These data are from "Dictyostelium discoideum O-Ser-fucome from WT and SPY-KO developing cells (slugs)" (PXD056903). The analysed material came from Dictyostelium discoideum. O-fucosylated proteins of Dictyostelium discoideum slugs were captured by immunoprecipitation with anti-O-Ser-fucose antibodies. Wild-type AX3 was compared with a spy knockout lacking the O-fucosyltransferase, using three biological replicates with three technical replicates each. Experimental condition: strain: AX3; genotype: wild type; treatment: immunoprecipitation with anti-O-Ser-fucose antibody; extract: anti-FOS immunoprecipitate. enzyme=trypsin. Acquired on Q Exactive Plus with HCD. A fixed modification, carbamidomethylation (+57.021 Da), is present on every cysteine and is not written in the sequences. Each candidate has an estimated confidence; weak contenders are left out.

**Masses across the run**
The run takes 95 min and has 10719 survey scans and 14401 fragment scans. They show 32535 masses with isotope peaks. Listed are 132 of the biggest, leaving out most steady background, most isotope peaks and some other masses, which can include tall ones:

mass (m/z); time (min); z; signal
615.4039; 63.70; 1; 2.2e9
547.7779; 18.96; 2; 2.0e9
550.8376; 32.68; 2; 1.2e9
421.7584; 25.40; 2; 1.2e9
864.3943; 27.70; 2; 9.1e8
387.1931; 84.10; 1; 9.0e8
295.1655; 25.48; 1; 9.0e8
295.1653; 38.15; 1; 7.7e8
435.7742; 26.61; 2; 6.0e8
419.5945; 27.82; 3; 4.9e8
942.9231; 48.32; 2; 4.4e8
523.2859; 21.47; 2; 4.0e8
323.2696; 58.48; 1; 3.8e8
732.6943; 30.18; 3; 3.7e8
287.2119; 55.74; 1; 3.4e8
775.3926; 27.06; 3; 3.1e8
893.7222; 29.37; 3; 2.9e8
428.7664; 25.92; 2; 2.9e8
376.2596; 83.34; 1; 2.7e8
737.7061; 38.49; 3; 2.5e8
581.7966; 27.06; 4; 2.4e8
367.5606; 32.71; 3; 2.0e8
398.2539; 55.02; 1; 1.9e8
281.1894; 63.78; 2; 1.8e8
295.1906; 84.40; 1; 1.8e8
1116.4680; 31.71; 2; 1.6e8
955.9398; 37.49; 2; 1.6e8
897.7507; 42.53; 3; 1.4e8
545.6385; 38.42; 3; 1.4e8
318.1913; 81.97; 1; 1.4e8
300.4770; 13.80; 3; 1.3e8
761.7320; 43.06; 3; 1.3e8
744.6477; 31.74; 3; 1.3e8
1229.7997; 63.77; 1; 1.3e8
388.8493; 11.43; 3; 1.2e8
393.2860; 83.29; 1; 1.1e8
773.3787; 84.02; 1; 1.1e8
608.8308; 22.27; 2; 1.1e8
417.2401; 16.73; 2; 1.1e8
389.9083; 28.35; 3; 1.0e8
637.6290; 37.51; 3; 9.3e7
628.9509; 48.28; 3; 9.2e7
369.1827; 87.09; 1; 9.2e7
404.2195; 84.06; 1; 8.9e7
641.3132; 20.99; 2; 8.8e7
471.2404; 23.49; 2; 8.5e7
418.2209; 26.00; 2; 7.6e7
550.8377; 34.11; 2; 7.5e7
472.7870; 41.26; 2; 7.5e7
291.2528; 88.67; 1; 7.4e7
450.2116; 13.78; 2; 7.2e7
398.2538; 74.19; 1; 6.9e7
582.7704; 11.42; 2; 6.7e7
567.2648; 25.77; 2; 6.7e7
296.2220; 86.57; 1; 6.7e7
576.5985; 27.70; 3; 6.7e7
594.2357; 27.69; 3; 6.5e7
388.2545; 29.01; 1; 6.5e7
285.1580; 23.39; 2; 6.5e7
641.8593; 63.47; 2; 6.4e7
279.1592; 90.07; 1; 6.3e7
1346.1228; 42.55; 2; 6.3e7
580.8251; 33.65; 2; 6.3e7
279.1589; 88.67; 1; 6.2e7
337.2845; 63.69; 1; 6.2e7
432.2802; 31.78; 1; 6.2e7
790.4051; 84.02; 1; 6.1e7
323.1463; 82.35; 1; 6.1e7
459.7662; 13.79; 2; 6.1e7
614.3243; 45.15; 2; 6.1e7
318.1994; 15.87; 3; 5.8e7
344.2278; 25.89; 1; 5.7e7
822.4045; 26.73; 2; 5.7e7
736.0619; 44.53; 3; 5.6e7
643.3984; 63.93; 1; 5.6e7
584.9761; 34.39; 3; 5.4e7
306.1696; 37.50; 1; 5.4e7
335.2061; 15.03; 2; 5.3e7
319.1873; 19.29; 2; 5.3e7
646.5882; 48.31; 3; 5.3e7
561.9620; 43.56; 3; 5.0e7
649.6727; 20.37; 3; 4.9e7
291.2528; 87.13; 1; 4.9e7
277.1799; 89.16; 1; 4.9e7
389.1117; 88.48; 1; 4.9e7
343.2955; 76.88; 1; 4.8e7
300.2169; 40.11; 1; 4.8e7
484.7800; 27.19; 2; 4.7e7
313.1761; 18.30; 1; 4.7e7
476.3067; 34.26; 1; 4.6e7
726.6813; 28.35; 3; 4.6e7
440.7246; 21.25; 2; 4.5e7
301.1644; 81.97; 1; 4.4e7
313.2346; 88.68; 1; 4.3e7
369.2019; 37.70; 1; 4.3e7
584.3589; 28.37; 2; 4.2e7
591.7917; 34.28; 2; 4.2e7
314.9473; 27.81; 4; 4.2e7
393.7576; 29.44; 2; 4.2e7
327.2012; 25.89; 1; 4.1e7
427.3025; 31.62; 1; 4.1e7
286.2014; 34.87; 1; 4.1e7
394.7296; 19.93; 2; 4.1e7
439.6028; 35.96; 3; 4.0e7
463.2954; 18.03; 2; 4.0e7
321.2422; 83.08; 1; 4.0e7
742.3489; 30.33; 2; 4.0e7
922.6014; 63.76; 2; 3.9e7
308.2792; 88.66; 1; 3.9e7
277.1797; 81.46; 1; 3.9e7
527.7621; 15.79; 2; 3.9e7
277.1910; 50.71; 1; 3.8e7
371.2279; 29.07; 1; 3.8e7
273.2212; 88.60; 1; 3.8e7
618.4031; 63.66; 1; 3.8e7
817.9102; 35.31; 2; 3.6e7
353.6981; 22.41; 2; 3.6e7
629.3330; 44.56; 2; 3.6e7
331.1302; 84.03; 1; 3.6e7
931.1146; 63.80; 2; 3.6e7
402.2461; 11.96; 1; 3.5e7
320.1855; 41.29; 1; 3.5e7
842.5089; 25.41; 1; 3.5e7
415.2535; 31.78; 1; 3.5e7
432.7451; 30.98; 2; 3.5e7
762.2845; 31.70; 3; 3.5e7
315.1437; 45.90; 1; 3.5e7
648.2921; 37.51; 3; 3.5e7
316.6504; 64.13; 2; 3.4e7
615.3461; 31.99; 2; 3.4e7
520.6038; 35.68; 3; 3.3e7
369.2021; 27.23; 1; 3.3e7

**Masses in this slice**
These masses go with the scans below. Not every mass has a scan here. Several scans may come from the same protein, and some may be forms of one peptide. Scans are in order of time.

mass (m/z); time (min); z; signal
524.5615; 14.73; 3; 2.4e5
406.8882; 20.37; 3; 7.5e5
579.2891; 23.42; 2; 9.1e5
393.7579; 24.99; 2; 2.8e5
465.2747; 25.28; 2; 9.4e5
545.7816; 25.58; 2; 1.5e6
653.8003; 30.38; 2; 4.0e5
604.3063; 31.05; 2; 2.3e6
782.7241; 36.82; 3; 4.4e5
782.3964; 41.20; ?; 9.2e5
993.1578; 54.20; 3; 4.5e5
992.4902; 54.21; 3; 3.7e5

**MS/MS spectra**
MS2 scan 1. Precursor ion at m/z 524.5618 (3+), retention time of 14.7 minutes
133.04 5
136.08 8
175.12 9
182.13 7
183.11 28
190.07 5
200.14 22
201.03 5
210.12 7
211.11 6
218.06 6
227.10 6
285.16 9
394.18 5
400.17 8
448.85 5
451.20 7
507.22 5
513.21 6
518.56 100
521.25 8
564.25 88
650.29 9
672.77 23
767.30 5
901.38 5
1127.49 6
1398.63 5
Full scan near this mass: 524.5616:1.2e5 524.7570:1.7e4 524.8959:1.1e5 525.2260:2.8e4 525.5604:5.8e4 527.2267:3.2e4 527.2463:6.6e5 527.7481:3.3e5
Assigned peaks:
| m/z | ion |
|---|---|
| 175.12 | y1 |
| 521.25 | y4 |
| 650.29 | y5 |
| 394.18 | y6++ |
| 451.20 | y7++ |
| 1127.49 | y9 |
| 564.25 | y9++ |
| 672.77 | y11++ |
| 448.85 | y11+++ |
| 285.16 | b3 |
| 210.12 | b2-H2O |
| 211.11 | b2-NH3 |
| 200.14 | a2 |
| 518.56 | parent-H2O+++ |
| 190.07 | internal GC-CO |
| 218.06 | internal GC |
| 227.10 | internal PE |
| 133.04 | immonium C(cam) |
Best match: QVGCPENHECVSR (confident)

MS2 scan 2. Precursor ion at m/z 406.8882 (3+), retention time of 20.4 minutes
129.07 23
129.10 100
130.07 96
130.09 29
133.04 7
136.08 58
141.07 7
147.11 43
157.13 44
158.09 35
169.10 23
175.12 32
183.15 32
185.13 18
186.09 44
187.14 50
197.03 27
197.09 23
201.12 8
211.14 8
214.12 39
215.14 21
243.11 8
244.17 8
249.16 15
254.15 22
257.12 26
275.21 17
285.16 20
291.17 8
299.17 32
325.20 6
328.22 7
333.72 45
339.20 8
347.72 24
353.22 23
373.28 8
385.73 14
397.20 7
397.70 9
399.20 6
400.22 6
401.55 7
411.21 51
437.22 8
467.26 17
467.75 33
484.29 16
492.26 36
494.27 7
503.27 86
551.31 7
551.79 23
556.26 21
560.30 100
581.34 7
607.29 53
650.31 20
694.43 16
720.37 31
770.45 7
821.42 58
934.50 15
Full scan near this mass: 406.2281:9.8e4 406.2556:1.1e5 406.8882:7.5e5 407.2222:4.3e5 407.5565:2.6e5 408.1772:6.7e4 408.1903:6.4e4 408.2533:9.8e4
Assigned peaks:
| m/z | ion |
|---|---|
| 147.11 | y1 |
| 275.21 | y2 |
| 492.26 | y4 |
| 607.29 | y5 |
| 720.37 | y6 |
| 821.42 | y7 |
| 411.21 | y7++ |
| 934.50 | y8 |
| 467.75 | y8++ |
| 503.27 | y9++ |
| 560.30 | y10++ |
| 214.12 | b2 |
| 285.16 | b3 |
| 129.10 | y1-H2O |
| 130.09 | y1-NH3 |
| 494.27 | y9-H2O++ |
| 551.79 | y10-NH3++ |
| 197.09 | b2-NH3 |
| 299.17 | internal NAI |
| 328.22 | internal ITL |
| 400.22 | internal NAIT |
| 133.04 | immonium C(cam) |
Best match: VNAITLDGCKK (confident)

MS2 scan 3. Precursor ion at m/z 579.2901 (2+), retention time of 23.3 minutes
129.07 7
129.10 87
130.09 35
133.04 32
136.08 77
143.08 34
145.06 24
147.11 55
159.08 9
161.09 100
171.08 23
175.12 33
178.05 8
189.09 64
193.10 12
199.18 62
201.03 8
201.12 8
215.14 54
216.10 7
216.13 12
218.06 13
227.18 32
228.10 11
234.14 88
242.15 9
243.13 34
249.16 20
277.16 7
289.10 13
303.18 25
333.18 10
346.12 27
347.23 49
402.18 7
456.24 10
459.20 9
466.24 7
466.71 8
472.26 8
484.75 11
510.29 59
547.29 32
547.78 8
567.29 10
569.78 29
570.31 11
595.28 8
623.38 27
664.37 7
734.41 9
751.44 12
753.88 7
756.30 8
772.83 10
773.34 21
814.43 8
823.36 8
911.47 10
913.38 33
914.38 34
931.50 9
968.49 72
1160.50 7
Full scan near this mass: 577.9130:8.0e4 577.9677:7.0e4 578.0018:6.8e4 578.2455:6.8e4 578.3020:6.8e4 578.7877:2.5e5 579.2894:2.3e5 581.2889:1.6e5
Assigned peaks:
| m/z | ion |
|---|---|
| 147.11 | y1 |
| 234.14 | y2 |
| 347.23 | y3 |
| 510.29 | y4 |
| 623.38 | y5 |
| 751.44 | y6 |
| 911.47 | y7 |
| 456.24 | y7++ |
| 968.49 | y8 |
| 484.75 | y8++ |
| 189.09 | b2 |
| 129.10 | y1-H2O |
| 130.09 | y1-NH3 |
| 216.13 | y2-H2O |
| 734.41 | y6-NH3 |
| 171.08 | b2-H2O |
| 228.10 | b3-H2O |
| 161.09 | a2 |
| 569.78 | parent-H2O++ |
| 145.06 | internal SG |
| 201.12 | internal LS |
| 218.06 | internal GC |
| 242.15 | internal QI |
| 249.16 | internal IY-CO |
| 277.16 | internal IY |
| 289.10 | internal CQ |
| 346.12 | internal GCQ |
| 402.18 | internal CQI |
| 459.20 | internal GCQI |
| 133.04 | immonium C(cam) |
| 136.08 | immonium Y |
Best match: TSGCQIYLSK via the M+1 peak (confident)

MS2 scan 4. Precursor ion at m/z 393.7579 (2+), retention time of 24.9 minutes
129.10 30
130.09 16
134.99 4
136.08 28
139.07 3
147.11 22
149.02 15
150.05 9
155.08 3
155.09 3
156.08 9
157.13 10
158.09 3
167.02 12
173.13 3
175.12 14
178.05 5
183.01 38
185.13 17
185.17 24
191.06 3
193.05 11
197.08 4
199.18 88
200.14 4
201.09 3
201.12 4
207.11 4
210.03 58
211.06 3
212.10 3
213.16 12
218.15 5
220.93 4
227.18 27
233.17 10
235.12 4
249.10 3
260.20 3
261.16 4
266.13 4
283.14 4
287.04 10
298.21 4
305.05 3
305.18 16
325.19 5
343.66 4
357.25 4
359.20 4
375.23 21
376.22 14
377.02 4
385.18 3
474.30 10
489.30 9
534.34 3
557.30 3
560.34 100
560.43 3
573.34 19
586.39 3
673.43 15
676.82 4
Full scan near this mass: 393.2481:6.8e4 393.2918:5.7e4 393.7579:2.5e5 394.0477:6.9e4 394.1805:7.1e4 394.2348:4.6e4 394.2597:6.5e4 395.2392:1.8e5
Assigned peaks:
| m/z | ion |
|---|---|
| 147.11 | y1 |
| 218.15 | y2 |
| 305.18 | y3 |
| 376.22 | y4 |
| 489.30 | y5 |
| 560.34 | y6 |
| 673.43 | y7 |
| 227.18 | b2 |
| 298.21 | b3 |
| 129.10 | y1-H2O |
| 130.09 | y1-NH3 |
| 200.14 | y2-H2O |
| 201.12 | y2-NH3 |
| 199.18 | a2 |
| 157.13 | internal IA-CO |
| 185.13 | internal IA |
Best match: LIALASAK (confident)

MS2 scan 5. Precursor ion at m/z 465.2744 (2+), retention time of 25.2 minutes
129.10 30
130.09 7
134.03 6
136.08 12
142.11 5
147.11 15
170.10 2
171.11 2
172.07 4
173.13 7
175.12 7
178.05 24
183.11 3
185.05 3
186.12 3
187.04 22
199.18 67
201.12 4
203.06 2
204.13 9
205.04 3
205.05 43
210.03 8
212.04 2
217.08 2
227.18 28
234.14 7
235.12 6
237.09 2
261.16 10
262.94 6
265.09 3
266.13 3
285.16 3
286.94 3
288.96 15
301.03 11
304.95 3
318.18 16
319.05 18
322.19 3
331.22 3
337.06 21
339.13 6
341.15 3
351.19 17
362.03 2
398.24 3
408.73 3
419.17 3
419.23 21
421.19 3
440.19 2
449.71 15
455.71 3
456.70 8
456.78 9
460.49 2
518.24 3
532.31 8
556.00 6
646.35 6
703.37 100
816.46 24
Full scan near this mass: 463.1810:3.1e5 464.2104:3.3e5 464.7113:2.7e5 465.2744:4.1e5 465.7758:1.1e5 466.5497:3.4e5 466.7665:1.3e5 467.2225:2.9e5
Assigned peaks:
| m/z | ion |
|---|---|
| 147.11 | y1 |
| 204.13 | y2 |
| 261.16 | y3 |
| 318.18 | y4 |
| 419.23 | y5 |
| 532.31 | y6 |
| 646.35 | y7 |
| 703.37 | y8 |
| 816.46 | y9 |
| 408.73 | y9++ |
| 227.18 | b2 |
| 398.24 | b4 |
| 129.10 | y1-H2O |
| 130.09 | y1-NH3 |
| 186.12 | y2-H2O |
| 199.18 | a2 |
| 171.11 | internal LG |
| 172.07 | internal GN |
| 285.16 | internal LGN |
Best match: ILGNLTGGGK (confident)

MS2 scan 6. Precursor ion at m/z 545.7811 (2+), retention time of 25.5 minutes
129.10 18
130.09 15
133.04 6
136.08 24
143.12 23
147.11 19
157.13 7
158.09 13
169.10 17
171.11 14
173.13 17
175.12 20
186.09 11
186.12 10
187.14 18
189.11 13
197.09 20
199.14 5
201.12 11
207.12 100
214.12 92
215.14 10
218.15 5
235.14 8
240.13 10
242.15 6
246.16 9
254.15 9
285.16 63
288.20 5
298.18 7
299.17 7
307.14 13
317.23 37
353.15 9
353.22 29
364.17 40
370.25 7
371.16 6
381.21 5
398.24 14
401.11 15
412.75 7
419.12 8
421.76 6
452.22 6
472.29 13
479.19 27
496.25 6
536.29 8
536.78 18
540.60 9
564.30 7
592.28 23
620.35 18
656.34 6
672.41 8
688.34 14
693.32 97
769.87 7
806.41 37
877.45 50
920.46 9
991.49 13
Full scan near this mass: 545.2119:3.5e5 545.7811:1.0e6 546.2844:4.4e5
Compared with scan 2, this peptide measures about 128.10 Da lighter. Recurring here: that scan's b2, b3 and y1. Moved by the same mass: scan 2's y4 to 364.17 (y3 here), y5 to 479.19 (y4 here), y6 to 592.28 (y5 here), y7 to 693.32 (y6 here), y8 to 806.41 (y7 here).
Assigned peaks:
| m/z | ion |
|---|---|
| 147.11 | y1 |
| 307.14 | y2 |
| 364.17 | y3 |
| 479.19 | y4 |
| 592.28 | y5 |
| 693.32 | y6 |
| 806.41 | y7 |
| 877.45 | y8 |
| 991.49 | y9 |
| 496.25 | y9++ |
| 214.12 | b2 |
| 285.16 | b3 |
| 398.24 | b4 |
| 129.10 | y1-H2O |
| 130.09 | y1-NH3 |
| 197.09 | b2-NH3 |
| 381.21 | b4-NH3 |
| 186.12 | a2 |
| 370.25 | a4 |
| 536.78 | parent-H2O++ |
| 158.09 | internal NA-CO |
| 186.09 | internal NA |
| 187.14 | internal IT-CO |
| 215.14 | internal IT |
| 299.17 | internal NAI |
| 133.04 | immonium C(cam) |
Best match: VNAITLDGCK (confident)

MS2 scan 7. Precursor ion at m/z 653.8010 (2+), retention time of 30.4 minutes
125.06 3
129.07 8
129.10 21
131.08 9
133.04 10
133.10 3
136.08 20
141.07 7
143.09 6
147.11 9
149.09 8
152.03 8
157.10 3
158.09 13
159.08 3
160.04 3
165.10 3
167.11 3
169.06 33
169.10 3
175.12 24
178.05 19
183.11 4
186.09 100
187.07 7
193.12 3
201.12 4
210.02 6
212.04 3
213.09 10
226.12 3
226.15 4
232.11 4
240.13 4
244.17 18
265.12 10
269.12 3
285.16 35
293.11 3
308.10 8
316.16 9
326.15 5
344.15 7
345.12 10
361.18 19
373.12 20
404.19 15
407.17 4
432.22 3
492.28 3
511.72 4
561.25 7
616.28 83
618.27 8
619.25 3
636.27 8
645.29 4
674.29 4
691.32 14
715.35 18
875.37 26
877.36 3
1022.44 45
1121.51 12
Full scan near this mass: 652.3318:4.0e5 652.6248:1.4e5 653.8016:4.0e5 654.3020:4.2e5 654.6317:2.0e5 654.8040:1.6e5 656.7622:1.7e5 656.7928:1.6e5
Assigned peaks:
| m/z | ion |
|---|---|
| 147.11 | y1 |
| 244.17 | y2 |
| 404.19 | y3 |
| 616.28 | y5 |
| 715.35 | y6 |
| 875.37 | y7 |
| 1022.44 | y8 |
| 511.72 | y8++ |
| 1121.51 | y9 |
| 561.25 | y9++ |
| 186.09 | b2 |
| 285.16 | b3 |
| 432.22 | b4 |
| 691.32 | b6 |
| 129.10 | y1-H2O |
| 226.15 | y2-H2O |
| 169.06 | b2-NH3 |
| 158.09 | a2 |
| 645.29 | parent-NH3++ |
| 213.09 | internal PD |
| 308.10 | internal FC |
| 373.12 | internal PDC |
| 407.17 | internal VFC |
| 133.04 | immonium C(cam) |
Best match: GQVFCVPDCPK (confident)

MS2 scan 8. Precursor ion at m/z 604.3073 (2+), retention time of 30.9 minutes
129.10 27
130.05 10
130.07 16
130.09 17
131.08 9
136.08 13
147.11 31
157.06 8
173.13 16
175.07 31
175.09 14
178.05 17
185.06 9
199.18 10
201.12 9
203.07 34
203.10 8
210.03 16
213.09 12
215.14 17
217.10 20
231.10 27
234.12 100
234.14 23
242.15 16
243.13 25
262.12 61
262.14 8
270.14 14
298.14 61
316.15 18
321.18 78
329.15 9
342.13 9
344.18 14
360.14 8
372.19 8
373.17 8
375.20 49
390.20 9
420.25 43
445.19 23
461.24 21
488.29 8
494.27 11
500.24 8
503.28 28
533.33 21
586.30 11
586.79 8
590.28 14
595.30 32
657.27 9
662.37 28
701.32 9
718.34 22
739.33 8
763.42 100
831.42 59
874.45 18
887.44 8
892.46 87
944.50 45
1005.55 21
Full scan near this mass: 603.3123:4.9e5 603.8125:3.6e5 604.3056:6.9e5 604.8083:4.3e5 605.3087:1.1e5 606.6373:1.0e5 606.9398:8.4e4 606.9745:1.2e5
Assigned peaks:
| m/z | ion |
|---|---|
| 147.11 | y1 |
| 234.14 | y2 |
| 321.18 | y3 |
| 420.25 | y4 |
| 533.33 | y5 |
| 662.37 | y6 |
| 763.42 | y7 |
| 892.46 | y8 |
| 1005.55 | y9 |
| 503.28 | y9++ |
| 203.07 | b2 |
| 316.15 | b3 |
| 445.19 | b4 |
| 887.44 | b8 |
| 129.10 | y1-H2O |
| 130.09 | y1-NH3 |
| 874.45 | y8-H2O |
| 494.27 | y9-H2O++ |
| 185.06 | b2-H2O |
| 298.14 | b3-H2O |
| 657.27 | b6-H2O |
| 175.07 | a2 |
| 595.30 | parent-H2O++ |
| 173.13 | internal SL-CO |
| 201.12 | internal SL |
| 203.10 | internal ET-CO |
| 213.09 | internal ET-H2O |
| 215.14 | internal LE-CO |
| 231.10 | internal ET |
| 243.13 | internal LE |
| 342.13 | internal ETE-H2O |
| 344.18 | internal LET |
| 360.14 | internal ETE |
Best match: DSLETEIVSSK (confident)
Likely co-fragmented peptide: NFILQEAQDK (2+, m/z 603.31): b2 262.12, y2 262.14, b3 375.20, y3 390.20, y4 461.24, b4 488.29, y5 590.28, y6 718.34, y7 831.42, y8 944.50

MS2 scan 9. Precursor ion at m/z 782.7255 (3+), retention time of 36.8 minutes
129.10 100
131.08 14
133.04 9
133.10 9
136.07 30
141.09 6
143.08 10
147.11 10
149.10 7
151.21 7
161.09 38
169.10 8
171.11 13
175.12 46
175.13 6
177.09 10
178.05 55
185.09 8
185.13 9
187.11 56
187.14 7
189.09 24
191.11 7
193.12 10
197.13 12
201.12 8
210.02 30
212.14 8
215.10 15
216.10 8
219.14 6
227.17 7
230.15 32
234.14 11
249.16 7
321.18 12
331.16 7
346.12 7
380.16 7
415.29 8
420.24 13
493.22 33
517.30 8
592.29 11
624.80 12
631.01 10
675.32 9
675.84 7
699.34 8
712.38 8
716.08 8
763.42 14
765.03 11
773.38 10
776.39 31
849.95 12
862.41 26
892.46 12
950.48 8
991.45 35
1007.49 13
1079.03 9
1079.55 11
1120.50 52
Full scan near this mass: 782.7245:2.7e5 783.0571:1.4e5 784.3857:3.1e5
Assigned peaks:
| m/z | ion |
|---|---|
| 147.11 | y1 |
| 234.14 | y2 |
| 321.18 | y3 |
| 161.09 | y3++ |
| 420.24 | y4 |
| 763.42 | y7 |
| 892.46 | y8 |
| 849.95 | y15++ |
| 1079.03 | y19++ |
| 189.09 | b2 |
| 129.10 | y1-H2O |
| 776.39 | parent-H2O+++ |
| 331.16 | internal SKD |
| 346.12 | internal GCQ |
| 133.04 | immonium C(cam) |
| 136.07 | immonium Y |
Best match: TSGCQIYLSKDSLETEIVSSK via the M+1 peak (probable)

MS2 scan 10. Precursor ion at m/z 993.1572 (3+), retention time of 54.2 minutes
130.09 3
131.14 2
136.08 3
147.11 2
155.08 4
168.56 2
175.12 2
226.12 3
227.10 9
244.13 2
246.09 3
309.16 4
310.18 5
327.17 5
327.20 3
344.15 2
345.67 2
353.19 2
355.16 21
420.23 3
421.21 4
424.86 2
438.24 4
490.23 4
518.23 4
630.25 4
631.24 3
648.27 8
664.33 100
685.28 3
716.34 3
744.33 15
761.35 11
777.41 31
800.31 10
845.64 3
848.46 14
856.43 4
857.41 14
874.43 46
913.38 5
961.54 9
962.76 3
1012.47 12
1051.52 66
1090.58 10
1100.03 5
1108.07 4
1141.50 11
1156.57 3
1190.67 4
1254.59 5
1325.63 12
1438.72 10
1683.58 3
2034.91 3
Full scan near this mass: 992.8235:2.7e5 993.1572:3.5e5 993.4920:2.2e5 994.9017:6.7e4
Assigned peaks:
| m/z | ion |
|---|---|
| 147.11 | y1 |
| 310.18 | y2 |
| 438.24 | y3 |
| 664.33 | y5 |
| 777.41 | y6 |
| 848.46 | y7 |
| 961.54 | y8 |
| 1090.58 | y9 |
| 1051.52 | y19++ |
| 1108.07 | y20++ |
| 761.35 | b7 |
| 874.43 | b8 |
| 130.09 | y1-NH3 |
| 420.23 | y3-H2O |
| 421.21 | y3-NH3 |
| 630.25 | b6-H2O |
| 631.24 | b6-NH3 |
| 744.33 | b7-NH3 |
| 856.43 | b8-H2O |
| 857.41 | b8-NH3 |
| 155.08 | internal PG |
| 226.12 | internal PGA |
| 227.10 | internal PE |
| 246.09 | internal MN |
| 327.17 | internal PGAT |
| 327.20 | internal NVL |
| 344.15 | internal DDL |
| 355.16 | internal PEQ |
| 136.08 | immonium Y |
Best match: SSEMNVLIPGATENDDLVELAIPEQYK via the M+2 peak (probable)

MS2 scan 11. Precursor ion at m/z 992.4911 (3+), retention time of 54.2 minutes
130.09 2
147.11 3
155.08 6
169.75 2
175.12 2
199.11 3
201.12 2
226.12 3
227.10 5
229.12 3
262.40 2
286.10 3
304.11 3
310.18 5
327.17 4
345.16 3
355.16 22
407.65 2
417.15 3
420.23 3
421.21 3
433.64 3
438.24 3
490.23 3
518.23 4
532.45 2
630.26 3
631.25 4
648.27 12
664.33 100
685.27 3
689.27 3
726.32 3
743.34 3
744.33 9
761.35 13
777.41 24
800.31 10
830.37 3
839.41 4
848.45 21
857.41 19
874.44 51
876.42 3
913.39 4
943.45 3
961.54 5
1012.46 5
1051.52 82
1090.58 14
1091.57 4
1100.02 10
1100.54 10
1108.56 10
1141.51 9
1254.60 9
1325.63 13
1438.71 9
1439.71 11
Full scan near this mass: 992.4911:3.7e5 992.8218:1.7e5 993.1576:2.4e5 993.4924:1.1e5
Assigned peaks:
| m/z | ion |
|---|---|
| 147.11 | y1 |
| 310.18 | y2 |
| 438.24 | y3 |
| 664.33 | y5 |
| 777.41 | y6 |
| 848.45 | y7 |
| 961.54 | y8 |
| 1090.58 | y9 |
| 1051.52 | y19++ |
| 304.11 | b3 |
| 648.27 | b6 |
| 761.35 | b7 |
| 874.44 | b8 |
| 130.09 | y1-NH3 |
| 420.23 | y3-H2O |
| 421.21 | y3-NH3 |
| 286.10 | b3-H2O |
| 417.15 | b4-H2O |
| 630.26 | b6-H2O |
| 631.25 | b6-NH3 |
| 743.34 | b7-H2O |
| 744.33 | b7-NH3 |
| 857.41 | b8-NH3 |
| 155.08 | internal PG |
| 199.11 | internal PE-CO |
| 226.12 | internal PGA |
| 227.10 | internal PE |
| 229.12 | internal DL |
| 327.17 | internal PGAT |
| 345.16 | internal MNV |
| 355.16 | internal PEQ |
| 518.23 | internal PEQY |
Best match: SSEMNVLIPGATENDDLVELAIPEQYK (probable)

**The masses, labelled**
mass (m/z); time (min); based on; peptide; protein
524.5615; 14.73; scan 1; QVGCPENHECVSR; pspB
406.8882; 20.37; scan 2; VNAITLDGCKK; cap
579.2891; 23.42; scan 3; TSGCQIYLSK via the M+1 peak; cap
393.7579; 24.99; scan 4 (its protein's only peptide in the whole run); LIALASAK; MRPL25 domain-containing protein (Q54G50) (rests on one peptide)
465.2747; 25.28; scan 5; ILGNLTGGGK; Uncharacterized protein (Q55CE9)
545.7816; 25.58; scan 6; VNAITLDGCK; cap
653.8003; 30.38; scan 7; GQVFCVPDCPK; pspB
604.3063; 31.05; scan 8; DSLETEIVSSK; cap
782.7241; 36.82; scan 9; TSGCQIYLSKDSLETEIVSSK via the M+1 peak; cap
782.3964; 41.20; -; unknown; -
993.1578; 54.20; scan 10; SSEMNVLIPGATENDDLVELAIPEQYK via the M+2 peak; cap
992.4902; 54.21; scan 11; SSEMNVLIPGATENDDLVELAIPEQYK; cap

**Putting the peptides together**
- Scans 1 and 7: 2 peptides of Spore coat protein SP85 (pspB, P54704). These scans cover residues 418-428 and 433-445 of its 532 residues.
- Scans 2, 3, 6, 8, 9, 10 and 11: 6 peptides of Adenylyl cyclase-associated protein (cap, P54654). These scans cover residues 355-365 and 401-448 of its 464 residues.